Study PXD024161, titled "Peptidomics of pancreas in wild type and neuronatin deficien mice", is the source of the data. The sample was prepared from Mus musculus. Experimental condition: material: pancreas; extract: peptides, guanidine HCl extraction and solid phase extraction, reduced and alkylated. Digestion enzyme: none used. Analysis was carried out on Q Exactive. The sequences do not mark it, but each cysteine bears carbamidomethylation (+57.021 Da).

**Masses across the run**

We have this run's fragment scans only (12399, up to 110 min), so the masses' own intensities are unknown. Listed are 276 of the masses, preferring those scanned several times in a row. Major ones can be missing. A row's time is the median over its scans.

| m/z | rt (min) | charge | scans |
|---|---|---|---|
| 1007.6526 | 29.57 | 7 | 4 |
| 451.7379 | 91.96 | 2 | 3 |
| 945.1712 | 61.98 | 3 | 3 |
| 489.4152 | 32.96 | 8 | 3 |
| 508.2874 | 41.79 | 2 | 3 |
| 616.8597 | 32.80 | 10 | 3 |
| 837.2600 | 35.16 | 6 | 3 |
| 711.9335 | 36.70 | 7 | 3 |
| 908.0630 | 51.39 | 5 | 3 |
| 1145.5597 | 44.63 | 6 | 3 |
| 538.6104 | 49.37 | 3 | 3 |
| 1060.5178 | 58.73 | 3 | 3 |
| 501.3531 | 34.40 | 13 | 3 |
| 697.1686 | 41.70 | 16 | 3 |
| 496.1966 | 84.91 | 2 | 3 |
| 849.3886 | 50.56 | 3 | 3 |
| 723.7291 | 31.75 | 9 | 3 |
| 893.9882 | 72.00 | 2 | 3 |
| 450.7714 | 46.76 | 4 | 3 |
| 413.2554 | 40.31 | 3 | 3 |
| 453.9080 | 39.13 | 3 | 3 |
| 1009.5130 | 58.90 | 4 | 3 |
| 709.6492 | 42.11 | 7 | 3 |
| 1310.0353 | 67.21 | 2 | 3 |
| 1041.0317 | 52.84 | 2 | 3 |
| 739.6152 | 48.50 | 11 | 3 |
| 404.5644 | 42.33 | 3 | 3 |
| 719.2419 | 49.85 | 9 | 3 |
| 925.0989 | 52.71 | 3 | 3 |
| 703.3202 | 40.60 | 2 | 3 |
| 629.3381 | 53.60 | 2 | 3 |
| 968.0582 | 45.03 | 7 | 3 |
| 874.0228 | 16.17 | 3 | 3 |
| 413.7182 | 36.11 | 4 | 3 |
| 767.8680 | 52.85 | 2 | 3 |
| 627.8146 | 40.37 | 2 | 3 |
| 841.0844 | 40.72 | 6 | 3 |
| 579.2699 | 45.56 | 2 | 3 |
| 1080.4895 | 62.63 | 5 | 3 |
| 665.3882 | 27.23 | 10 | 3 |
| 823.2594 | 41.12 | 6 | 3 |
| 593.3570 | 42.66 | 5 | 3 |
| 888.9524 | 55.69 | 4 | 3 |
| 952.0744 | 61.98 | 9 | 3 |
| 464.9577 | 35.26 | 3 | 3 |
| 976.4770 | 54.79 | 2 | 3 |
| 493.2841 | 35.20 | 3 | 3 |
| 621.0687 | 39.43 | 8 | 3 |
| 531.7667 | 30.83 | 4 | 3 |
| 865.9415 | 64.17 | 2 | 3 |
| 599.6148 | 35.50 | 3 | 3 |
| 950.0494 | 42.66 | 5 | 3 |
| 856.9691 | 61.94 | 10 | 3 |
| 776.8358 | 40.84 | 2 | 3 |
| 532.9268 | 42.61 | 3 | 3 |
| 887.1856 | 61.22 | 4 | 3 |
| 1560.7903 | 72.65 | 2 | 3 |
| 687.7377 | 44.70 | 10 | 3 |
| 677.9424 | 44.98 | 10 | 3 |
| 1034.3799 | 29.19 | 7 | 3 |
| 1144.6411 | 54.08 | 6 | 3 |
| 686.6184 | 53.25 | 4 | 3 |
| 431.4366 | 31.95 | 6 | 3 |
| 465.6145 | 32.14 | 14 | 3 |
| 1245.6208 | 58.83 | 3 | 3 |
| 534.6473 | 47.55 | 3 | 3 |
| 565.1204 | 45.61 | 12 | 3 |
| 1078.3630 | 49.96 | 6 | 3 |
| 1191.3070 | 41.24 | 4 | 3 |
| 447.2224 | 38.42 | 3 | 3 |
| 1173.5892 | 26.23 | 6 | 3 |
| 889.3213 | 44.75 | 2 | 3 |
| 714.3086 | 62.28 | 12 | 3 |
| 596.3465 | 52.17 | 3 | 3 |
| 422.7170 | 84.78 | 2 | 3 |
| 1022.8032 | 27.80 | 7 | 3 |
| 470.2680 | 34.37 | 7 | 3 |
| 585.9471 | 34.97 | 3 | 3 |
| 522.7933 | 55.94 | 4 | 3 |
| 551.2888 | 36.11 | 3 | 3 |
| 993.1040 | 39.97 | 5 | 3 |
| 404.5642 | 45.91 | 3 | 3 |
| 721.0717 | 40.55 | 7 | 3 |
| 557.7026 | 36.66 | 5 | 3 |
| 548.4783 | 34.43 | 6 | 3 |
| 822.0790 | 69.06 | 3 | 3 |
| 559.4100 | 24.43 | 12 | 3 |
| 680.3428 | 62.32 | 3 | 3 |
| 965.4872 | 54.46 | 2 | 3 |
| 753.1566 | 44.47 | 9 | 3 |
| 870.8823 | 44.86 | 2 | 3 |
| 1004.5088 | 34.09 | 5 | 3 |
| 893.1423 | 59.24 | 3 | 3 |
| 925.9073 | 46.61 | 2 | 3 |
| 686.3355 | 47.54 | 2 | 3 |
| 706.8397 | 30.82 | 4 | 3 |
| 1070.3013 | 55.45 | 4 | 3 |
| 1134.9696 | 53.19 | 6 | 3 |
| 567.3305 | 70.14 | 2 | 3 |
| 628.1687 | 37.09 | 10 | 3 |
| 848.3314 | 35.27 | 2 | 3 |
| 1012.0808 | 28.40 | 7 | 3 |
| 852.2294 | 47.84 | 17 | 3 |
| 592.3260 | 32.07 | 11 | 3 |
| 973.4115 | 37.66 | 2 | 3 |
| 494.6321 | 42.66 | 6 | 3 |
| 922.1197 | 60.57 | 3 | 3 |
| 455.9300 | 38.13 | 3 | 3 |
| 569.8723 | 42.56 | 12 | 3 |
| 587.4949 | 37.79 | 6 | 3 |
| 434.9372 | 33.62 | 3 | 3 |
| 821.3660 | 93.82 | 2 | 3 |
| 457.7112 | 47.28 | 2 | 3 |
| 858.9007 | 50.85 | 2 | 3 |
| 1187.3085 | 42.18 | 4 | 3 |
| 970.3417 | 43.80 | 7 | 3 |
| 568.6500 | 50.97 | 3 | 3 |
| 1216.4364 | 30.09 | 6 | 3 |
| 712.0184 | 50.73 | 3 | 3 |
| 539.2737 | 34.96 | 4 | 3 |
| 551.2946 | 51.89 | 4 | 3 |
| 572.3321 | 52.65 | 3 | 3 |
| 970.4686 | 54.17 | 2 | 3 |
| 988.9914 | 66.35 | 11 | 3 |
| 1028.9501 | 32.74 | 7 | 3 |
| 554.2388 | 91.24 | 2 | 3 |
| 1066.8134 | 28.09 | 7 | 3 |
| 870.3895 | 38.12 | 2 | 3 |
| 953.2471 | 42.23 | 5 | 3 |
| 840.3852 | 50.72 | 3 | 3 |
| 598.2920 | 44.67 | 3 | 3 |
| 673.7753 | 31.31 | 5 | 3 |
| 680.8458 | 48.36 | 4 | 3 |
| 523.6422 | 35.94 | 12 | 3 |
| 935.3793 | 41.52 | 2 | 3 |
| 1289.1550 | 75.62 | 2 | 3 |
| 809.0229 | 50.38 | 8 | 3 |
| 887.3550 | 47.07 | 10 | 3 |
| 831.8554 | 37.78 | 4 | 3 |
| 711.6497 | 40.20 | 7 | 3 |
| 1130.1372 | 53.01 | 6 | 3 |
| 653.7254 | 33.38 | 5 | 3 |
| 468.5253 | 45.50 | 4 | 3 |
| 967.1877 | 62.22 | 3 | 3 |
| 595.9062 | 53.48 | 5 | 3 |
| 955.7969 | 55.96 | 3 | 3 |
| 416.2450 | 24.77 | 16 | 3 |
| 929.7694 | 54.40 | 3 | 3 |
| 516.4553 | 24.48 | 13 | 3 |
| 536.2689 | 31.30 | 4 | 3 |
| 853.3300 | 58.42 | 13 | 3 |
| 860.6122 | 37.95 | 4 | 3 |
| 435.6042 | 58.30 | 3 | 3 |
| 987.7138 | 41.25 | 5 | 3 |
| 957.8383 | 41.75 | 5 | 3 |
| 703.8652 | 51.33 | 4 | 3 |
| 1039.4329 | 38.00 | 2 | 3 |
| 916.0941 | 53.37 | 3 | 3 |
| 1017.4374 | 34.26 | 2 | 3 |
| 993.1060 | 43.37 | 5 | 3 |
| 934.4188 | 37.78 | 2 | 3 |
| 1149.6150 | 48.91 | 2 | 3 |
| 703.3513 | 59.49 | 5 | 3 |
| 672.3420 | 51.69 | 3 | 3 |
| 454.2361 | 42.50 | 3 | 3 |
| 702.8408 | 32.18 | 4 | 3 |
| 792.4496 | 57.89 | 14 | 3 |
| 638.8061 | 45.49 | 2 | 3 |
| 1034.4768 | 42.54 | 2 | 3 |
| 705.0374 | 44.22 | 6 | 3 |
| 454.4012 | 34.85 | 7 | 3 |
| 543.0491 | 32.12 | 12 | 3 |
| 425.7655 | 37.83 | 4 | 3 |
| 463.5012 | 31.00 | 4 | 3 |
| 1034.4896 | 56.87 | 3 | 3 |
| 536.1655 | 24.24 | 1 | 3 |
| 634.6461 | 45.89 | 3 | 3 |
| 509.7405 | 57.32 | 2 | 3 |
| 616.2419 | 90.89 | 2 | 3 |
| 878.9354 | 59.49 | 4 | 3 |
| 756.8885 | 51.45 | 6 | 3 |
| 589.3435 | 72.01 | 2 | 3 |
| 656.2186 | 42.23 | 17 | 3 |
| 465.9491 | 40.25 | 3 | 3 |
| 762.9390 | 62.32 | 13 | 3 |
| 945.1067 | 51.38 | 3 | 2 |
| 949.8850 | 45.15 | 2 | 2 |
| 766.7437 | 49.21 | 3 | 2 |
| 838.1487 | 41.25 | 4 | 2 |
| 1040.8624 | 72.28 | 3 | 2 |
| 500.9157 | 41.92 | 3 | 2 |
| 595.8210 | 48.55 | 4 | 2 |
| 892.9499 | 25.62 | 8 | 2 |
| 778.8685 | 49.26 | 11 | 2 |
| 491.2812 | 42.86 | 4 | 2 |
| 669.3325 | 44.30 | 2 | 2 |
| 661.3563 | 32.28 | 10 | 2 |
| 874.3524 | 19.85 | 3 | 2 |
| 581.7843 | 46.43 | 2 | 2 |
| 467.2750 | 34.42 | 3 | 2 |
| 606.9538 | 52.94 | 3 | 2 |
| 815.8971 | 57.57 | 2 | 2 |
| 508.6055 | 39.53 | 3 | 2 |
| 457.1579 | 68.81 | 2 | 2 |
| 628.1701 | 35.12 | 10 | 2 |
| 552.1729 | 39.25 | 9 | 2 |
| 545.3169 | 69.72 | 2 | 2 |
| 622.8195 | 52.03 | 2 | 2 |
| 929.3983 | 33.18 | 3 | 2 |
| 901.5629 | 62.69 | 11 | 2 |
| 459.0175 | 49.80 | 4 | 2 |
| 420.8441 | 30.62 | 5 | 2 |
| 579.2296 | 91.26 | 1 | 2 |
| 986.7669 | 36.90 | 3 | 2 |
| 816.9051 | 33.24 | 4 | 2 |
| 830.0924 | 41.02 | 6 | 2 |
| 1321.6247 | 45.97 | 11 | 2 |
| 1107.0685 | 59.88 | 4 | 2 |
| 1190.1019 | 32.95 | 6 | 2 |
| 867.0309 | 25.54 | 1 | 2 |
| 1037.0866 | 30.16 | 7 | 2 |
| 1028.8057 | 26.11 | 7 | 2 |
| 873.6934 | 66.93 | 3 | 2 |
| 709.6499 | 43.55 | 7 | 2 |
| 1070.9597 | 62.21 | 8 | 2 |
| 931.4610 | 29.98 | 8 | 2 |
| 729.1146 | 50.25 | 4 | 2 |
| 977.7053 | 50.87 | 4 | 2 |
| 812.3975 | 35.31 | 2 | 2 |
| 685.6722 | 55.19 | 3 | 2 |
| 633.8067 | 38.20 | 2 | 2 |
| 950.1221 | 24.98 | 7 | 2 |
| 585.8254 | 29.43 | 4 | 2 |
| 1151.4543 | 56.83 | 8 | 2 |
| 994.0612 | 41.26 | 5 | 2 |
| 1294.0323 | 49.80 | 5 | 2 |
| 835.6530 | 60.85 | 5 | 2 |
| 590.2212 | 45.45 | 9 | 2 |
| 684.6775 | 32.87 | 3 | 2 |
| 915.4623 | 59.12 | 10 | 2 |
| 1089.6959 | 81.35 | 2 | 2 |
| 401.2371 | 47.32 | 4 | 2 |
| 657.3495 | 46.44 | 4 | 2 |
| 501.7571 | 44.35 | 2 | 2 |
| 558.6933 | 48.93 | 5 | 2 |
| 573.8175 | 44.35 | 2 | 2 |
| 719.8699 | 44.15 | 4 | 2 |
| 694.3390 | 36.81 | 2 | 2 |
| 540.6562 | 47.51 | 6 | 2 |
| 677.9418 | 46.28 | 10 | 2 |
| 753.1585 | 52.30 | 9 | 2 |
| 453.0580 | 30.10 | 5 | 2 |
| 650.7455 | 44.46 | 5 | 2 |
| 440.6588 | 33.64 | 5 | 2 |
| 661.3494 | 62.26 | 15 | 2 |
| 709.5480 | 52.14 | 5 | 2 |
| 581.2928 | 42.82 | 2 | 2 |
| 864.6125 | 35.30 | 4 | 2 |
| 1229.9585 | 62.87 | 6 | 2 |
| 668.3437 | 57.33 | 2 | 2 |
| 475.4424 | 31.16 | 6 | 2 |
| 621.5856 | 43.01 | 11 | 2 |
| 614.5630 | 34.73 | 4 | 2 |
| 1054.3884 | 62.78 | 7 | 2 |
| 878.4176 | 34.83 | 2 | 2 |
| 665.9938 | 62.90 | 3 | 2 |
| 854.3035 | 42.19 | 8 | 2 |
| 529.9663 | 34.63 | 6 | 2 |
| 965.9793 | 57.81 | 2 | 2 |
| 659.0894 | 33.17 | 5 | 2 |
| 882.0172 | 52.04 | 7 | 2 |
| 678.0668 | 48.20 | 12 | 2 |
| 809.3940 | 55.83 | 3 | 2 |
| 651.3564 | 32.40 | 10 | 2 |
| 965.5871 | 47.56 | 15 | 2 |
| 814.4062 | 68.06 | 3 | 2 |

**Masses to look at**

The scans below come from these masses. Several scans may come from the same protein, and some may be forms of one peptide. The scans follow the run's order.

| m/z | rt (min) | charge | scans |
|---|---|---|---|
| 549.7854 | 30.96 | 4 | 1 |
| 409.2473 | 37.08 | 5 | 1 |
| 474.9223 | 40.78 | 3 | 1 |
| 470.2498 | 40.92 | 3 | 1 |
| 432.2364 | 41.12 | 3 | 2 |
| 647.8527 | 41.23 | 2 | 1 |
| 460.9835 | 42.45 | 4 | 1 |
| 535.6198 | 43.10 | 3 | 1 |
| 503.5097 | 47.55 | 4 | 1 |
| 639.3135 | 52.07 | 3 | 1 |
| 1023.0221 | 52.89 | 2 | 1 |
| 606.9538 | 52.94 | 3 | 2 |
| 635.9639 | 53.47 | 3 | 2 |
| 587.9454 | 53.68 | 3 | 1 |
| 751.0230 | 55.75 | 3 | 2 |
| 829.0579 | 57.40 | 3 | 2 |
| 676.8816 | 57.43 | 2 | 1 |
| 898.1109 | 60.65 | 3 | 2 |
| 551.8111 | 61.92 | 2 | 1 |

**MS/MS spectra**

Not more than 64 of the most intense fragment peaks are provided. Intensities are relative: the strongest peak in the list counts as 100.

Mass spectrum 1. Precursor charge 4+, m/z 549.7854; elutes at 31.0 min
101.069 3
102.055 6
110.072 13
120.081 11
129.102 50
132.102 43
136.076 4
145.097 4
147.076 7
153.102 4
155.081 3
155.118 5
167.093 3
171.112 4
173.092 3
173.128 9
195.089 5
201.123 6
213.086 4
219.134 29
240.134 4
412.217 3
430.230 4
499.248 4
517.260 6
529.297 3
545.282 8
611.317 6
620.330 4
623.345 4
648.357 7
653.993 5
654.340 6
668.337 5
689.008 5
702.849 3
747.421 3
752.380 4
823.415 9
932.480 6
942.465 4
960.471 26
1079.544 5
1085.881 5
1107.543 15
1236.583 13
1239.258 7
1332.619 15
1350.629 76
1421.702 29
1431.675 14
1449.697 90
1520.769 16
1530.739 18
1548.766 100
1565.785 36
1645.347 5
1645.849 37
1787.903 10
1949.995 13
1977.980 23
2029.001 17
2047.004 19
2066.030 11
Annotated peaks: 1548.766 b13; 1449.697 b12; 1350.629 b11; 132.102 y1; 1421.702 a12; 219.134 y2; 960.471 b8; 1977.980 b17; 2047.004 b18-H2O; 1520.769 a13; 1107.543 b9; 1332.619 b11-H2O; 1431.675 b12-H2O; 1236.583 b10; 110.072 imm. H; 1949.995 a17; 120.081 imm. F; 1787.903 b15-H2O; 823.415 b7; 545.282 parent-H2O^4; 648.357 y6; 102.055 a1; 932.480 a8; 201.123 y2-H2O; 1079.544 a9; 689.008 b18^3; 942.465 b8-H2O; 430.230 internal KETA; 747.421 y7; 173.092 a2
Putative IDs:
  EARKNSHHFENVVKETASL, probability 0.99

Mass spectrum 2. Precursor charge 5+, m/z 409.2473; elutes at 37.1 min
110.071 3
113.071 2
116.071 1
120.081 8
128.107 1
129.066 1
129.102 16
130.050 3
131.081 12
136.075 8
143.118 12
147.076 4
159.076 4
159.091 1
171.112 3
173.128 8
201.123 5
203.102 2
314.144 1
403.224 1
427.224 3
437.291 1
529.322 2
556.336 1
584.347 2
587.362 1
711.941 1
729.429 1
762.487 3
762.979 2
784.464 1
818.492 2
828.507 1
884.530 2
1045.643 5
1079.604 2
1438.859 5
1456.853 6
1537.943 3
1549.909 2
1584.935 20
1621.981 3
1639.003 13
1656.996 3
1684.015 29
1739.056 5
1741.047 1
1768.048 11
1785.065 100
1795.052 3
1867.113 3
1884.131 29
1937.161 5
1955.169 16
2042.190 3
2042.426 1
Annotated peaks: 1785.065 y15; 1684.015 y14; 1884.131 y16; 1584.935 y13; 1955.169 y17; 131.081 a2; 143.118 internal AV-CO; 1768.048 y15-NH3; 173.128 internal VT-CO; 1456.853 y12; 201.123 internal VT; 1937.161 y17-H2O; 147.076 y1; 159.076 b2; 171.112 internal AV; 130.050 y1-NH3; 1867.113 y16-NH3; 2042.190 parent; 884.530 y15-NH3^2; 818.492 b15-NH3^2; 584.347 y9-H2O^2; 784.464 y13-NH3^2; 129.066 y1-H2O
Putative IDs:
  SAVTVKSAIRRLKELKDQ, probability 0.90

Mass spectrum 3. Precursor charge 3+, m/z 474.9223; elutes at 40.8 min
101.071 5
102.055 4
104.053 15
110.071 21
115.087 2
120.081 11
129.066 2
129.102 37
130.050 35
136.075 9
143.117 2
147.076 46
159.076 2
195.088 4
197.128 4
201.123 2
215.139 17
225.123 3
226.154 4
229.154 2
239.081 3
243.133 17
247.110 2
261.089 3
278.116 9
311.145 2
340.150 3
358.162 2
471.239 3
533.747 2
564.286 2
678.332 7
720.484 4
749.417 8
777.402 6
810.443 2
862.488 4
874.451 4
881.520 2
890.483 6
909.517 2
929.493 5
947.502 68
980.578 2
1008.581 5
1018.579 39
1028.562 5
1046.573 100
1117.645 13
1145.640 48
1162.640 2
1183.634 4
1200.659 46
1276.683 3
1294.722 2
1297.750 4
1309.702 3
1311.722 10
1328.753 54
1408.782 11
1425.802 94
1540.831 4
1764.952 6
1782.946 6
Annotated peaks: 1046.573 b10; 947.502 b9; 1145.640 b11; 147.076 y1; 1018.579 a10; 130.050 y1-NH3; 110.071 imm. H; 104.053 imm. M; 1117.645 a11; 278.116 y2; 890.483 b8; 777.402 b7; 1028.562 b10-H2O; 101.071 imm. Q; 929.493 b9-H2O; 102.055 imm. E; 195.088 b2; 862.488 a8; 261.089 y2-NH3; 1276.683 b12; 129.066 y1-H2O
Putative IDs:
  HGSERPIIGVVMQ, probability 0.99

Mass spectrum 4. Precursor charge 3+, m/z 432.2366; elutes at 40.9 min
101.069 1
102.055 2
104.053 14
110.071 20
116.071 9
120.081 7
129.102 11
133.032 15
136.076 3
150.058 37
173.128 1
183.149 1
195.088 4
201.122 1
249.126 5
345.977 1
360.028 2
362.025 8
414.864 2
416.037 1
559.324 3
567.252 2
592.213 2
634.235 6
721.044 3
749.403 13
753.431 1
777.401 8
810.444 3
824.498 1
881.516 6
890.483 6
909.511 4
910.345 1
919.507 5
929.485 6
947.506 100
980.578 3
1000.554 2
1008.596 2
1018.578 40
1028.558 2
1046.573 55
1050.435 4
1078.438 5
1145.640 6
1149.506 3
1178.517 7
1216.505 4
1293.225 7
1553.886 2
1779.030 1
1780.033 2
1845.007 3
Relative to scan 3, this peptide measures about 128.06 Da lighter. Recurring here: scan 3's b2, b7, b8, b9, b10 and b11. Shifted by that mass: that scan's y2 to 150.058 (y1 here).
Annotated peaks: 947.506 b9; 1046.573 b10; 1018.578 a10; 150.058 y1; 110.071 imm. H; 104.053 imm. M; 749.403 a7; 777.401 b7; 929.485 b9-H2O; 890.483 b8; 1145.640 b11; 919.507 a9; 249.126 y2; 195.088 b2; 102.055 imm. E; 1028.558 b10-H2O
Putative IDs:
  HGSERPIIGVVM, probability 0.99

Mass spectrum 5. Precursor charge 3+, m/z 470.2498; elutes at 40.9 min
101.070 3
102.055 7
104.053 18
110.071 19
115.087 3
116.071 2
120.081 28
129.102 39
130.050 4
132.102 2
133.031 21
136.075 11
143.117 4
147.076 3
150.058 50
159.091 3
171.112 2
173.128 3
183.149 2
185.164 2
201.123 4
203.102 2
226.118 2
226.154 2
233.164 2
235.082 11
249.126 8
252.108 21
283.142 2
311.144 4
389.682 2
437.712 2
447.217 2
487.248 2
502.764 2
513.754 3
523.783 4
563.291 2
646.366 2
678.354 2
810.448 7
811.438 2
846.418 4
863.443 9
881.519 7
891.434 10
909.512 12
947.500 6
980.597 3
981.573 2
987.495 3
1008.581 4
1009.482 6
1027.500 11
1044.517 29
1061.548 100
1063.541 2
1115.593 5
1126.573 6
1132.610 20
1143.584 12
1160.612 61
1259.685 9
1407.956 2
Against scan 4, this peptide measures about 114.04 Da heavier. The peaks in common include scan 4's y1 and y2. Moved by the same mass: that scan's b7 to 891.434 (b8 here), b9 to 1061.548 (b10 here), b10 to 1160.612 (b11 here), b11 to 1259.685 (b12 here).
Annotated peaks: 1061.548 b10; 1160.612 b11; 150.058 y1; 1044.517 b10-NH3; 252.108 b2; 1132.610 a11; 110.071 imm. H; 104.053 imm. M; 1143.584 b11-NH3; 235.082 b2-NH3; 891.434 b8; 863.443 a8; 1259.685 b12; 249.126 y2; 102.055 imm. E; 143.117 internal IG-CO; 987.495 b9-NH3; 502.764 b9^2; 389.682 b7^2; 171.112 internal IG; 437.712 b8-NH3^2
Putative IDs:
  NHGSERPIIGVVM, probability 0.99

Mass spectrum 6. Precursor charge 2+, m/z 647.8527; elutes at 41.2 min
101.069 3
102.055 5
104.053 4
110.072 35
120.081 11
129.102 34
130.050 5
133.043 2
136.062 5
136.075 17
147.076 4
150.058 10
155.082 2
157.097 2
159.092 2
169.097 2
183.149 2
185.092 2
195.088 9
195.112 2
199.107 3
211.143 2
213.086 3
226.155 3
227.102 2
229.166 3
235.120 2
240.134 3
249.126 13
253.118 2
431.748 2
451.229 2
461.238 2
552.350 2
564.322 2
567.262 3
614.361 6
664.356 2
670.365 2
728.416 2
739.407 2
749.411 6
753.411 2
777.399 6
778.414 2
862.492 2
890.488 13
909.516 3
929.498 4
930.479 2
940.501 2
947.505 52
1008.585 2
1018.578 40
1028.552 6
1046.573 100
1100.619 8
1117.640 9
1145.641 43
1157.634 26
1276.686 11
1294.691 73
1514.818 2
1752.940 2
Same neutral mass as scan 4, at another charge and at about the same time. Recurring here: that scan's b2, b7, b8, b9, b10, b11, y1 and y2.
Annotated peaks: 1046.573 b10; 1294.691 parent; 947.505 b9; 1145.641 b11; 1018.578 a10; 110.072 imm. H; 129.102 internal GV-CO; 1157.634 y11; 890.488 b8; 249.126 y2; 150.058 y1; 1117.640 a11; 195.088 b2; 1100.619 y10; 777.399 b7; 102.055 imm. E; 104.053 imm. M; 929.498 b9-H2O; 567.262 b5; 183.149 internal PI-CO; 862.492 a8; 157.097 internal GV; 211.143 internal PI; 564.322 b11-H2O^2; 930.479 b9-NH3
Putative IDs:
  HGSERPIIGVVM, probability 0.99

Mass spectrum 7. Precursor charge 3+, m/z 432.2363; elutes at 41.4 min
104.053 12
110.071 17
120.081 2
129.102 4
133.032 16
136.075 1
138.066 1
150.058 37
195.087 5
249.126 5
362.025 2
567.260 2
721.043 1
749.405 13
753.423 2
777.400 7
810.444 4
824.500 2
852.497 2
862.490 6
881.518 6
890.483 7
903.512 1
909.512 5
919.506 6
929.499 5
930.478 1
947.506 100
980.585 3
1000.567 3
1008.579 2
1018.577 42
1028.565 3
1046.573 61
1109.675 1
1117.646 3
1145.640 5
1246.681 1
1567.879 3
The same precursor as scan 4. Recurring here: that scan's b2, b7, b8, b9, b10, b11, y1 and y2.
Annotated peaks: 947.506 b9; 1046.573 b10; 1018.577 a10; 150.058 y1; 110.071 imm. H; 749.405 a7; 104.053 imm. M; 777.400 b7; 890.483 b8; 862.490 a8; 919.506 a9; 1145.640 b11; 929.499 b9-H2O; 195.087 b2; 249.126 y2; 1028.565 b10-H2O; 1117.646 a11; 567.260 b5; 930.478 b9-NH3
Putative IDs:
  HGSERPIIGVVM, probability 0.99

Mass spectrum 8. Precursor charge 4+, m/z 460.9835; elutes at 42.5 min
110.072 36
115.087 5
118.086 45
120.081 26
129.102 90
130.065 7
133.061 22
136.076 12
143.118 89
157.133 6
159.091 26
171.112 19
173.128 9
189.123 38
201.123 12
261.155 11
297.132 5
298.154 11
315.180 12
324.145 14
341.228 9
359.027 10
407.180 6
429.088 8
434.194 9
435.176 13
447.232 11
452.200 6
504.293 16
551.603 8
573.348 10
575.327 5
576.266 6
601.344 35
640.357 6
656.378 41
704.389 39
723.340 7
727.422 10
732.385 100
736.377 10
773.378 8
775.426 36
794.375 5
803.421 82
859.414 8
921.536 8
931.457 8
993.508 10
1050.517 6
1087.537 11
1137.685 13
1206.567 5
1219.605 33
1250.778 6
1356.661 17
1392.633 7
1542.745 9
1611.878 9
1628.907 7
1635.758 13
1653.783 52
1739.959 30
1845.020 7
Annotated peaks: 143.118 a2; 1653.783 y13-NH3; 110.072 imm. H; 1219.605 y10; 120.081 imm. F; 159.091 imm. W; 133.061 y1; 171.112 b2; 1356.661 y11; 447.232 y3; 261.155 y2; 993.508 y8; 1542.745 y12; 723.340 y5; 452.200 internal QWH; 576.266 y4; 794.375 y6
Putative IDs:
  AVQWHPEKAAFEWKN, probability 0.99

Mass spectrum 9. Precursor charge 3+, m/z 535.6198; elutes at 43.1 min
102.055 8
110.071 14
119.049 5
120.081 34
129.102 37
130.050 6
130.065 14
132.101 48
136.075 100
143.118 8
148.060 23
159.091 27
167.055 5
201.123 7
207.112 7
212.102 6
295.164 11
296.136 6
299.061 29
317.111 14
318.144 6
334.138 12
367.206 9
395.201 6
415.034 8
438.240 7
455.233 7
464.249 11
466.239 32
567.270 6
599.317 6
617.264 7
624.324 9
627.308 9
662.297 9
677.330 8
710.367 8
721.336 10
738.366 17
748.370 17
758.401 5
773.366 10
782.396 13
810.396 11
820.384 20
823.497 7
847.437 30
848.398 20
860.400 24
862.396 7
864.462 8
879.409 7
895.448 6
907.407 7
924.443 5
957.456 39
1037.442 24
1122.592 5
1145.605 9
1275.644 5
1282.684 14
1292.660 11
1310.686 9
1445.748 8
Annotated peaks: 136.075 imm. Y; 132.101 y1; 120.081 imm. F; 466.239 b5; 847.437 b9; 748.370 b8; 110.071 imm. H; 1282.684 a13; 464.249 internal KTSF; 295.164 y2; 1292.660 b13-H2O; 1310.686 b13; 1145.605 b12-H2O; 367.206 a4; 677.330 b7; 143.118 a2; 438.240 a5; 395.201 b4; 296.136 internal SHA; 758.401 y6
Putative IDs:
  GISHAPNAVKTSFYL, probability 0.99

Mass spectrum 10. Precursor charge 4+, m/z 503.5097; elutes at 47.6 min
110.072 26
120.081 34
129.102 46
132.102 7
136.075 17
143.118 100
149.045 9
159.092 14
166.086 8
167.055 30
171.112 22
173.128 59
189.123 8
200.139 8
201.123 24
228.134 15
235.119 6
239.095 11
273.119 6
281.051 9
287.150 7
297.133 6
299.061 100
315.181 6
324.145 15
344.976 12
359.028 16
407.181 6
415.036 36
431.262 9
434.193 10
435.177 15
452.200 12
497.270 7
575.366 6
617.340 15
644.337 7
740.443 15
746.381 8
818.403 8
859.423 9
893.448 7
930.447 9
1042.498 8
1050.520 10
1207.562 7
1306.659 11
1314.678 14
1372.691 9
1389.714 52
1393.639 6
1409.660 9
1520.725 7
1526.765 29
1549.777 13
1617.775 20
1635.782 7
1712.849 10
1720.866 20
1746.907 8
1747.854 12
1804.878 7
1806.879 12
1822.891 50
Relative to scan 8, the neutral mass is about 170.10 Da heavier. The peaks in common include that scan's b2. Shifted by that mass: scan 8's y2 to 431.262 (y4 here), y3 to 617.340 (y5 here), y4 to 746.381 (y6 here), y5 to 893.448 (y7 here), y10 to 1389.714 (y12 here).
Annotated peaks: 143.118 a2; 1389.714 y12; 1822.891 b15; 120.081 imm. F; 1526.765 y13; 110.072 imm. H; 171.112 b2; 617.340 y5; 159.092 imm. W; 452.200 internal QWH; 1712.849 y14; 431.262 y4; 1372.691 y12-NH3; 746.381 y6; 189.123 y2; 893.448 y7; 1804.878 b15-H2O; 644.337 internal PEKAAF; 497.270 internal PEKAA
Putative IDs:
  AVQWHPEKAAFEWKNLG, probability 0.99

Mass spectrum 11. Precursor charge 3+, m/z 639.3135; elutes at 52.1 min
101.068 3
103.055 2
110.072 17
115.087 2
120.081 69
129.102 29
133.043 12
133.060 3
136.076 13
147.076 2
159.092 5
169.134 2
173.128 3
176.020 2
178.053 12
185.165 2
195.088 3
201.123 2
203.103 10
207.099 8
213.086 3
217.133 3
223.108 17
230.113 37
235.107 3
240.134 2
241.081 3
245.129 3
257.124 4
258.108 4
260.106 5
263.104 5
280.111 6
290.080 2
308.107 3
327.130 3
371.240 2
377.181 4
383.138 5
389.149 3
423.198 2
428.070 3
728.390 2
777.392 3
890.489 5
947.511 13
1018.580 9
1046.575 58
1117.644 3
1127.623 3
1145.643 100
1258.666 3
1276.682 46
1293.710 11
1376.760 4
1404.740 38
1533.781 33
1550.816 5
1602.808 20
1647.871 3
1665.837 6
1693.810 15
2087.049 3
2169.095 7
Compared with scan 3, the neutral mass is about 493.17 Da heavier. Recurring here: that scan's b2, b7, b8, b9, b10, b11 and b12.
Annotated peaks: 1145.643 b11; 120.081 imm. F; 1046.575 b10; 1276.682 b12; 1404.740 b13; 230.113 internal QE-CO; 1533.781 b14; 110.072 imm. H; 223.108 y2; 1693.810 b15; 947.511 b9; 133.043 imm. C(cam); 1018.580 a10; 280.111 internal CF-CO; 260.106 internal MQ; 890.489 b8; 383.138 y3; 258.108 internal QE; 1117.644 a11; 1258.666 b12-H2O; 777.392 b7; 195.088 b2; 1127.623 b11-H2O; 389.149 internal MQE; 308.107 internal CF; 290.080 internal EC
Putative IDs:
  HGSERPIIGVVMQECFG, probability 0.90

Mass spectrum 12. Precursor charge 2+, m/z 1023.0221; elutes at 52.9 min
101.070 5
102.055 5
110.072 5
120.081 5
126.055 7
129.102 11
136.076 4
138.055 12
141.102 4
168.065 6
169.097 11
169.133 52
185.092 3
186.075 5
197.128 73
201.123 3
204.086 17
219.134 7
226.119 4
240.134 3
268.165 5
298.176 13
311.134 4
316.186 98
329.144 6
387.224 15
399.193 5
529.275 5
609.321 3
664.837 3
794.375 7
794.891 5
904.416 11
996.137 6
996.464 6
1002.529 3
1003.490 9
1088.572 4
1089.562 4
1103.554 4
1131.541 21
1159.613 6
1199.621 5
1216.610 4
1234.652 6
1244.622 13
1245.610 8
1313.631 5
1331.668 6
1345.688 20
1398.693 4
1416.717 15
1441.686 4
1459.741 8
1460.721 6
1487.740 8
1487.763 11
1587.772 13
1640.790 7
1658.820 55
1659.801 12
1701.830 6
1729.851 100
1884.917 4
Annotated peaks: 1729.851 b17; 316.186 y3; 197.128 internal PV; 1658.820 b16; 169.133 internal PV-CO; 1131.541 b11; 387.224 y4; 298.176 y3-H2O; 1244.622 b12; 1587.772 b15; 904.416 b9; 169.097 internal AP; 1003.490 b10; 1640.790 b16-H2O; 219.134 y2; 329.144 internal PSGS; 1331.668 b13; 101.070 imm. Q; 110.072 imm. H; 102.055 y1-H2O; 268.165 internal APV; 141.102 internal AP-CO; 1103.554 a11; 201.123 y2-H2O; 240.134 internal AAP; 185.092 internal PS
Putative IDs:
  [+42.0106]-AEPSGSPVHVQLSQQAAPVT, probability 0.99

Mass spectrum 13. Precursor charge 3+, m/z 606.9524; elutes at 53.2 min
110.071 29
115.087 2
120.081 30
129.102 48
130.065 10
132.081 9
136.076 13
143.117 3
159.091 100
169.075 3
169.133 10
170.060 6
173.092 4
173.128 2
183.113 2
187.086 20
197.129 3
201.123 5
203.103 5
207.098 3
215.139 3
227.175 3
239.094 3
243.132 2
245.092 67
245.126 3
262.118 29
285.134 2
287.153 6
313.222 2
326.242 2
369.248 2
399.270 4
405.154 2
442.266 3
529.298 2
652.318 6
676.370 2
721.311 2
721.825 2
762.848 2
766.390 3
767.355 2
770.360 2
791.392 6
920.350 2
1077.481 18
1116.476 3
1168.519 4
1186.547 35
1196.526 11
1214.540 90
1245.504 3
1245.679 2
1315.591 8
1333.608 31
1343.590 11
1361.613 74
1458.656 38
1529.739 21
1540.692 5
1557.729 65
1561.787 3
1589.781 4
Annotated peaks: 159.091 imm. W; 1214.540 b11; 1361.613 b12; 1557.729 b14; 1458.656 b13; 1186.547 a11; 1333.608 a12; 120.081 imm. F; 110.071 imm. H; 262.118 y2; 1529.739 a14; 1077.481 b10; 1343.590 b12-H2O; 1196.526 b11-H2O; 169.133 internal PV-CO; 791.392 b7; 1540.692 b14-NH3; 197.129 internal PV; 442.266 b4; 215.139 internal LE-CO; 245.126 internal FP; 529.298 b5; 313.222 b3; 243.132 internal LE; 285.134 internal HF; 676.370 b6; 183.113 b2-NH3; 770.360 b14-H2O^2
Putative IDs:
  KALESFDNGDHFPVWG, probability 0.99

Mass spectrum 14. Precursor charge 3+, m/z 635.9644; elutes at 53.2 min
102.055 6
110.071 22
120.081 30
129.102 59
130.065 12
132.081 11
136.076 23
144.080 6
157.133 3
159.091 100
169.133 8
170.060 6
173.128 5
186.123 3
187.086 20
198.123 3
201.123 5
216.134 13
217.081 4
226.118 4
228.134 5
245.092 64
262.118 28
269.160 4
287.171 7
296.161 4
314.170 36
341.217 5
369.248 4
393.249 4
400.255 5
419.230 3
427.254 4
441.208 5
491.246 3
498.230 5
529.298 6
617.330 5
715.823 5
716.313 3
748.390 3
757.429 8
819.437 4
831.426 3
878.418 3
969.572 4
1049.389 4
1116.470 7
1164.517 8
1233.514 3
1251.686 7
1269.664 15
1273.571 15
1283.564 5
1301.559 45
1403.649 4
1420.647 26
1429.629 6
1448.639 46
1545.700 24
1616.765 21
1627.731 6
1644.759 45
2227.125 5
Against scan 13, the neutral mass is about 87.04 Da heavier. Recurring here: scan 13's y2. Shifted by that mass: that scan's b3 to 400.255 (b4 here), b4 to 529.298 (b5 here), b7 to 878.418 (b8 here), b10 to 1164.517 (b11 here), b11 to 1301.559 (b12 here).
Annotated peaks: 159.091 imm. W; 1448.639 b13; 1301.559 b12; 1644.759 b15; 314.170 internal ALE; 120.081 imm. F; 262.118 y2; 1420.647 a13; 1545.700 b14; 110.071 imm. H; 1616.765 a15; 1273.571 a12; 216.134 b2; 1164.517 b11; 287.171 b3; 529.298 b5; 1627.731 b15-NH3; 102.055 imm. E; 400.255 b4; 1283.564 b12-H2O; 715.823 b13-H2O^2; 296.161 internal ALE-H2O; 269.160 b3-H2O; 217.081 internal ES; 198.123 b2-H2O; 878.418 b8; 716.313 b13-NH3^2
Putative IDs:
  SKALESFDNGDHFPVWG, probability 0.99

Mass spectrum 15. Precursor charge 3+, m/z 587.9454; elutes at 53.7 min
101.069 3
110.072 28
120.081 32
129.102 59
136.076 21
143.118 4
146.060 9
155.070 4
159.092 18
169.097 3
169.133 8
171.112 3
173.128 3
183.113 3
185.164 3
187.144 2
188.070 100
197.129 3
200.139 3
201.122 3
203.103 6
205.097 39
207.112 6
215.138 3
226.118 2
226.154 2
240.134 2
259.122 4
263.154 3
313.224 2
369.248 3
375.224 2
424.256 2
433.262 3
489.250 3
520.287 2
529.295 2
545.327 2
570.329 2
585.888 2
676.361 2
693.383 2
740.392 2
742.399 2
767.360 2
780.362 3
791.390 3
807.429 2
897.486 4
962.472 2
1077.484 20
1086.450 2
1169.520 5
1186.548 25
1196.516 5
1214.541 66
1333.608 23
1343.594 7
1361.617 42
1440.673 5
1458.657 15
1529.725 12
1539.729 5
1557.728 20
Against scan 13, this peptide measures about 57.02 Da lighter. Shared peaks include that scan's b5, b6, b7, b10, b11, b12, b13 and b14. Shifted by that mass: that scan's y2 to 205.097 (y1 here).
Annotated peaks: 1214.541 b11; 1361.617 b12; 205.097 y1; 120.081 imm. F; 110.072 imm. H; 1186.548 a11; 1333.608 a12; 1077.484 b10; 1557.728 b14; 159.092 imm. W; 1458.657 b13; 1529.725 a14; 169.133 internal PV-CO; 1343.594 b12-H2O; 1539.729 b14-H2O; 1196.516 b11-H2O; 1440.673 b13-H2O; 791.390 b7; 197.129 internal PV; 200.139 b2; 183.113 b2-NH3; 313.224 b3; 529.295 b5; 962.472 b9; 676.361 b6; 424.256 b4-H2O; 1086.450 y9
Putative IDs:
  KALESFDNGDHFPVW, probability 0.99

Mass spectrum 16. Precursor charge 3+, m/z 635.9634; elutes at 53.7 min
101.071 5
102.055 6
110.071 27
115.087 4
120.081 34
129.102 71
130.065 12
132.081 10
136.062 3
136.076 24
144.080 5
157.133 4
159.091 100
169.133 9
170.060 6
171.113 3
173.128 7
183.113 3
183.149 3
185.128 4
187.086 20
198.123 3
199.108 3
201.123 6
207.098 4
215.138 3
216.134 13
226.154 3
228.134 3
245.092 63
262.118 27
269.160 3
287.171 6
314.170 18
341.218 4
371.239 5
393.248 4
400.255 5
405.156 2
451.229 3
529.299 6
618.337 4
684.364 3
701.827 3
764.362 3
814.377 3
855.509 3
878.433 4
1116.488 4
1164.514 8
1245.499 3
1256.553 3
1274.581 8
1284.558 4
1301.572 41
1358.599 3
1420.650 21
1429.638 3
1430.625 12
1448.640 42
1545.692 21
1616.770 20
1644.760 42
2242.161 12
Same precursor as scan 14. Shared peaks include that scan's b4, b5, b11, b12, b13, b14, b15 and y2.
Annotated peaks: 159.091 imm. W; 1644.760 b15; 1448.640 b13; 1301.572 b12; 120.081 imm. F; 110.071 imm. H; 262.118 y2; 1420.650 a13; 1545.692 b14; 1616.770 a15; 314.170 internal ALE; 216.134 b2; 1430.625 b13-H2O; 1164.514 b11; 102.055 imm. E; 287.171 b3; 529.299 b5; 400.255 b4; 157.133 internal AL-CO; 185.128 internal AL; 1284.558 b12-NH3; 269.160 b3-H2O; 199.108 b2-NH3; 814.377 b15-NH3^2; 198.123 b2-H2O
Putative IDs:
  SKALESFDNGDHFPVWG, probability 0.99

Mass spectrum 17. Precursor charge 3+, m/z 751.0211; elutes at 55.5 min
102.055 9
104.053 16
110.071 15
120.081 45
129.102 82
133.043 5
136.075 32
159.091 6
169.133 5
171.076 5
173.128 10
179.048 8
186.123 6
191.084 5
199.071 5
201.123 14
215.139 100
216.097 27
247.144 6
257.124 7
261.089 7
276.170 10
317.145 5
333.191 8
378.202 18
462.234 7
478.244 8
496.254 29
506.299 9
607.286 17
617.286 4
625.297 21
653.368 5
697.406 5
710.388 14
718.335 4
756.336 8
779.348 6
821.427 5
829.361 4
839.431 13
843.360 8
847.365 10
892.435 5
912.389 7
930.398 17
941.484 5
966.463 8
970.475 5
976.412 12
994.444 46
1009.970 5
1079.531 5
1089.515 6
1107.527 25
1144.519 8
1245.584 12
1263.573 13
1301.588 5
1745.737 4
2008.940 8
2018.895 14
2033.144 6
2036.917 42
Annotated peaks: 215.139 y2; 994.444 b9; 120.081 imm. F; 2036.917 b18; 136.075 imm. Y; 496.254 internal GFKY; 216.097 b2; 1107.527 b10; 378.202 y3; 104.053 imm. M; 201.123 internal IS; 710.388 y6; 2018.895 b18-H2O; 1263.573 b12-H2O; 839.431 y7; 276.170 internal FK; 173.128 internal IS-CO; 847.365 b8; 506.299 y4; 102.055 imm. E; 333.191 internal GFK; 2008.940 a18; 1144.519 y10; 462.234 internal EGFK; 261.089 internal ME; 1089.515 b10-H2O; 186.123 internal GK; 821.427 y7-H2O; 1009.970 b18-H2O^2; 653.368 y5; 317.145 b3; 1079.531 a10; 199.071 b2-NH3; 970.475 y8; 718.335 b7; 1745.737 b16; 829.361 b8-H2O; 617.286 b6
Putative IDs:
  TNTDGKTEFISSMEGFKYPV, probability 0.99

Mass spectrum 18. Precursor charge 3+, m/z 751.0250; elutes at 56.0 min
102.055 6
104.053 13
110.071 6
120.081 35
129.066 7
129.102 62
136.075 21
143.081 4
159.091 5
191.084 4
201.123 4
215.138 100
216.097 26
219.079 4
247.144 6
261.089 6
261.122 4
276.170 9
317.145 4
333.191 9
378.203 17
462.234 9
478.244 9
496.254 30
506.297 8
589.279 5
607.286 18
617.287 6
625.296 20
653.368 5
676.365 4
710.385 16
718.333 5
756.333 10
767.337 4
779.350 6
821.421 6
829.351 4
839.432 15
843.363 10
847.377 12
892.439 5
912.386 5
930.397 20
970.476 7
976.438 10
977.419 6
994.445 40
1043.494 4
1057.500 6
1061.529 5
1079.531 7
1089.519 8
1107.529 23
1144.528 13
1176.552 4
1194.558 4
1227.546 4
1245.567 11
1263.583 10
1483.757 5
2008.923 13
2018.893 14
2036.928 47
The same precursor as scan 17. Recurring here: scan 17's y2, y3, y4, y5, y6, y7, y8 and y10.
Annotated peaks: 215.138 y2; 2036.928 b18; 994.445 b9; 120.081 imm. F; 496.254 internal GFKY; 216.097 b2; 1107.529 b10; 136.075 imm. Y; 378.203 y3; 710.385 y6; 839.432 y7; 2018.893 b18-H2O; 1144.528 y10; 2008.923 a18; 104.053 imm. M; 847.377 b8; 976.438 b9-H2O; 1263.583 b12-H2O; 333.191 internal GFK; 462.234 internal EGFK; 276.170 internal FK; 506.297 y4; 1089.519 b10-H2O; 1079.531 a10; 970.476 y8; 102.055 imm. E; 261.089 internal ME; 821.421 y7-H2O; 1057.500 y9; 617.287 b6; 977.419 b9-NH3; 653.368 y5; 718.333 b7; 191.084 internal SM-CO; 1194.558 b11; 201.123 internal IS; 1176.552 b11-H2O; 317.145 b3; 261.122 internal YP; 219.079 internal SM
Putative IDs:
  TNTDGKTEFISSMEGFKYPV, probability 0.99

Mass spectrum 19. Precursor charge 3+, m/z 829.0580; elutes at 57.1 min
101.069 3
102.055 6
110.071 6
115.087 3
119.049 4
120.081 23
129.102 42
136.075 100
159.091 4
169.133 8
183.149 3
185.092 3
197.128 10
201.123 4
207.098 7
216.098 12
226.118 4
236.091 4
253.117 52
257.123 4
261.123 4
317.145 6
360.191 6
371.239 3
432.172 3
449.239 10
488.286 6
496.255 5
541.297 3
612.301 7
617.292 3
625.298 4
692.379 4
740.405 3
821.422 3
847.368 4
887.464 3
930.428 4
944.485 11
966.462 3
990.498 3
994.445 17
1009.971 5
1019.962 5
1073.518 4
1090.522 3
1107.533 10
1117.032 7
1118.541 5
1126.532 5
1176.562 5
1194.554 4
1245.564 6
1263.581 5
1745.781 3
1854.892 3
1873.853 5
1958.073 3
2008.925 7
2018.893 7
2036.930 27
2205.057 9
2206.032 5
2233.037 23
Relative to scan 18, this peptide measures about 234.10 Da heavier. The peaks in common include scan 18's b2, b3, b6, b8, b9, b10, b11 and b18. Shifted by that mass: scan 18's y2 to 449.239 (y4 here), y3 to 612.301 (y5 here), y4 to 740.405 (y6 here), y5 to 887.464 (y7 here), y6 to 944.485 (y8 here).
Annotated peaks: 136.075 imm. Y; 253.117 y2; 2036.930 b18; 120.081 imm. F; 2233.037 b20; 994.445 b9; 216.098 b2; 944.485 y8; 1107.533 b10; 449.239 y4; 197.128 internal PV; 2205.057 a20; 169.133 internal PV-CO; 2018.893 b18-H2O; 2008.925 a18; 1117.032 b20^2; 612.301 y5; 317.145 b3; 360.191 internal YPV; 488.286 internal KYPV; 102.055 imm. E; 1263.581 b12-H2O; 1126.532 y20-H2O^2; 1873.853 b17; 496.255 internal GFKY; 1009.971 b18-H2O^2; 1176.562 b11-H2O; 1073.518 y9; 1194.554 b11; 201.123 internal IS; 847.368 b8; 261.123 internal YP; 432.172 b4; 617.292 b6; 740.405 y6; 1745.781 b16; 887.464 y7
Putative IDs:
  TNTDGKTEFISSMEGFKYPVYA, probability 0.99

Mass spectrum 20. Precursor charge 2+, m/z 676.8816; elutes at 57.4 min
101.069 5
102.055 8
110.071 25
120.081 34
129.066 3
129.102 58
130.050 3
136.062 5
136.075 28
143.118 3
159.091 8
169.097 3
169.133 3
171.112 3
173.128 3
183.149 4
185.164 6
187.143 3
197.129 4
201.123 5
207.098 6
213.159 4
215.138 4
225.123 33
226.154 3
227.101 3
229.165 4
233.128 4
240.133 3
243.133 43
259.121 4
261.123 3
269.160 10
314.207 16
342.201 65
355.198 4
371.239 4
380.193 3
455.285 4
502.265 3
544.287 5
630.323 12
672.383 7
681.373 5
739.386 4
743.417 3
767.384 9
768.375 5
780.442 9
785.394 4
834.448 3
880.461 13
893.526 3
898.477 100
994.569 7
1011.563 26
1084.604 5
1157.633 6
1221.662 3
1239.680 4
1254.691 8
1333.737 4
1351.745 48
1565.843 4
Annotated peaks: 898.477 y7; 342.201 b3; 243.133 b2; 120.081 imm. F; 225.123 b2-H2O; 1011.563 y8; 110.071 imm. H; 314.207 a3; 880.461 y7-H2O; 630.323 internal PEKFQ; 269.160 y2; 767.384 internal PEKFQH; 102.055 a1; 672.383 y5; 185.164 internal LV-CO; 1084.604 b9; 544.287 y4; 355.198 internal PEK; 455.285 b4; 215.138 a2; 213.159 internal LV; 502.265 internal PEKF; 227.101 internal PE; 380.193 y3-NH3; 130.050 b1; 1221.662 b10
Putative IDs:
  [+42.0106]-SLVIPEKFQHI, probability 0.98

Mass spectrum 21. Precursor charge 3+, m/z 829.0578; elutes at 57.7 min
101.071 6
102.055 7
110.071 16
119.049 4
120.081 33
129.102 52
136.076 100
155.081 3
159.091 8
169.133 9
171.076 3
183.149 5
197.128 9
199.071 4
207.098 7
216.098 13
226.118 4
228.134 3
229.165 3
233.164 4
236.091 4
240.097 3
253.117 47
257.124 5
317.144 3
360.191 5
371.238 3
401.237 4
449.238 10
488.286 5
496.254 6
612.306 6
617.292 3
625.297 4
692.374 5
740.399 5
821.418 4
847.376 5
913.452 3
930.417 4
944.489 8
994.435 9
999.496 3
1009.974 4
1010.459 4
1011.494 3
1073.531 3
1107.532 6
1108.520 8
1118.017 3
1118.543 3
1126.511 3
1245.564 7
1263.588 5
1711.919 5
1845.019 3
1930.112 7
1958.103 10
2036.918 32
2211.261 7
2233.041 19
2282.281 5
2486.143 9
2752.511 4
Same precursor as scan 19. Shared peaks include scan 19's b18, b20, y2, y4, y5, y6, y8 and y9.
Annotated peaks: 136.076 imm. Y; 253.117 y2; 120.081 imm. F; 2036.918 b18; 2233.041 b20; 216.098 b2; 449.238 y4; 994.435 b9; 197.128 internal PV; 169.133 internal PV-CO; 944.489 y8; 1108.520 b20-NH3^2; 102.055 imm. E; 496.254 internal GFKY; 1107.532 b10; 612.306 y5; 1263.588 b12-H2O; 360.191 internal YPV; 740.399 y6; 488.286 internal KYPV; 847.376 b8; 1010.459 b18-NH3^2; 1009.974 b18-H2O^2; 199.071 b2-NH3; 617.292 b6; 1073.531 y9; 317.144 b3; 1126.511 y20-H2O^2
Putative IDs:
  TNTDGKTEFISSMEGFKYPVYA, probability 0.99

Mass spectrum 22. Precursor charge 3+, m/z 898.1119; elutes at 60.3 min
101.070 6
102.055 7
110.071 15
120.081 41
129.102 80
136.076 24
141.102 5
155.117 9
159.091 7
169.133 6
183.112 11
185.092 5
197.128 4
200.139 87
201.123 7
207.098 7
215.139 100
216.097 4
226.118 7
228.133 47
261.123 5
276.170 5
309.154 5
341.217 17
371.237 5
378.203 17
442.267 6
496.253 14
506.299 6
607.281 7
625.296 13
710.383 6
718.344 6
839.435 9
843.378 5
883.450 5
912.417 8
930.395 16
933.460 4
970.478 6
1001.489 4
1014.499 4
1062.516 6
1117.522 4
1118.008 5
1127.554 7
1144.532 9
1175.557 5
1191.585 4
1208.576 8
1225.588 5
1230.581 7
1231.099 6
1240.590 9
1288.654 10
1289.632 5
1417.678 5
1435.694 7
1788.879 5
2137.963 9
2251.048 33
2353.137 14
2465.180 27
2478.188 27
Compared with scan 18, this peptide measures about 441.26 Da heavier. Recurring here: that scan's y2, y3, y4, y6, y7, y8 and y10. Moved by the same mass: that scan's b8 to 1288.654 (b12 here), b9 to 1435.694 (b13 here), b18 to 2478.188 (b22 here).
Annotated peaks: 215.139 y2; 200.139 a2; 228.133 b2; 120.081 imm. F; 2251.048 y20; 2465.180 y22; 2478.188 b22; 136.076 imm. Y; 341.217 b3; 378.203 y3; 496.253 internal GFKY; 183.112 internal IS-H2O; 1288.654 b12; 1144.532 y10; 839.435 y7; 1240.590 y11-NH3; 102.055 imm. E; 1230.581 b22-H2O^2; 201.123 internal IS; 1435.694 b13; 442.267 b4; 710.383 y6; 506.299 y4; 1231.099 b22-NH3^2; 718.344 b13^2; 970.478 y8; 276.170 internal FK; 261.123 internal YP; 1417.678 b13-H2O; 1289.632 y23^2; 197.128 y2-H2O; 1117.522 y20-NH3^2; 216.097 internal TN
Putative IDs:
  NILTTNTDGKTEFISSMEGFKYPV, probability 0.99

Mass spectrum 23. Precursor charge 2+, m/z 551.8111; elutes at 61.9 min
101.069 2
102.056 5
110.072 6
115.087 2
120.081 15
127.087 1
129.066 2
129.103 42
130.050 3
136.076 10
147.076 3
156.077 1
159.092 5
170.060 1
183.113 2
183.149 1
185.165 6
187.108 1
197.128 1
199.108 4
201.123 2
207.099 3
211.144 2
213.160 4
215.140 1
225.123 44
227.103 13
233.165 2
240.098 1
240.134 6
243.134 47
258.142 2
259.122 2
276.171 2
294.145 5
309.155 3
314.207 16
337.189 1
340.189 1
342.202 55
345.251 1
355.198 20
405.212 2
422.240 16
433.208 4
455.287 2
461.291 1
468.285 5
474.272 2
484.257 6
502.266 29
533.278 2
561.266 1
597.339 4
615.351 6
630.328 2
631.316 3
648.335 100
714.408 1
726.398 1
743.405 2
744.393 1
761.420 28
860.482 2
Compared with scan 20, the neutral mass is about 250.14 Da lighter. Shared peaks include scan 20's b1, b2, b3 and b4. Shifted by that mass: that scan's y4 to 294.145 (y2 here), y5 to 422.240 (y3 here), y7 to 648.335 (y5 here), y8 to 761.420 (y6 here).
Annotated peaks: 648.335 y5; 342.202 b3; 243.134 b2; 225.123 b2-H2O; 502.266 internal PEKF; 761.420 y6; 355.198 internal PEK; 314.207 a3; 422.240 y3; 120.081 imm. F; 227.103 internal PE; 185.165 internal LV-CO; 294.145 y2; 102.056 a1; 468.285 internal IPEK; 199.108 internal PE-CO; 213.160 internal LV; 130.050 b1; 147.076 y1; 405.212 y3-NH3; 630.328 y5-H2O; 860.482 y7; 455.287 b4; 276.171 internal KF; 211.144 internal IP; 129.066 y1-H2O; 743.405 y6-H2O; 337.189 internal PEK-H2O; 183.149 internal IP-CO; 215.140 a2; 744.393 y6-NH3; 340.189 internal IPE
Putative IDs:
  [+42.0106]-SLVIPEKFQ, probability 0.99

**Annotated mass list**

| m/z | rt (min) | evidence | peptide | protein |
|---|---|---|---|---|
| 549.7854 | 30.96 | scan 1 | EARKNSHHFENVVKETASL | Ggh |
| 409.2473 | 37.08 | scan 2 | SAVTVKSAIRRLKELKDQ | Rpl37a |
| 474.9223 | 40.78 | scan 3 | HGSERPIIGVVMQ | Ggh |
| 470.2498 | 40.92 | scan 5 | NHGSERPIIGVVM | Ggh |
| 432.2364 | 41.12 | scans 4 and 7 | HGSERPIIGVVM | Ggh |
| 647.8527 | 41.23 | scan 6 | HGSERPIIGVVM | Ggh |
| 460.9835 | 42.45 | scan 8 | AVQWHPEKAAFEWKN | Ggh |
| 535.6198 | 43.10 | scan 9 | GISHAPNAVKTSFYL | Ggh |
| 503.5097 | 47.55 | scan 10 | AVQWHPEKAAFEWKNLG | Ggh |
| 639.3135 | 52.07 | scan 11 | HGSERPIIGVVMQECFG | Ggh |
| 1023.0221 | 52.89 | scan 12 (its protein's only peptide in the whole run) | [+42.0106]-AEPSGSPVHVQLSQQAAPVT | Stk39 (rests on one peptide) |
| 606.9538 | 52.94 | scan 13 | KALESFDNGDHFPVWG | Ggh |
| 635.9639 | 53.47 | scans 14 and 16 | SKALESFDNGDHFPVWG | Ggh |
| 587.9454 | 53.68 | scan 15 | KALESFDNGDHFPVW | Ggh |
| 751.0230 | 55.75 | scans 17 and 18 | TNTDGKTEFISSMEGFKYPV | Ggh |
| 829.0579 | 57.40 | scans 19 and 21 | TNTDGKTEFISSMEGFKYPVYA | Ggh |
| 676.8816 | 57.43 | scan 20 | [+42.0106]-SLVIPEKFQHI | Rps18 |
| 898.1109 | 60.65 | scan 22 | NILTTNTDGKTEFISSMEGFKYPV | Ggh |
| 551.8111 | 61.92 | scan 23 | [+42.0106]-SLVIPEKFQ | Rps18 |

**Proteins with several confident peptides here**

- Scans 1, 3, 4, 5, 6, 7, 8, 9, 10, 11, 13, 14, 15, 16, 17, 18, 19, 21 and 22: 14 peptides of Gamma-glutamyl hydrolase (Ggh, Q9Z0L8). These scans cover residues 28-45, 115-131, 214-270 and 277-295 of its 317 residues.
- Scans 20 and 23: 2 peptides of Small ribosomal subunit protein uS13 (Rps18, P62270). These scans cover residues 2-12 of its 152 residues.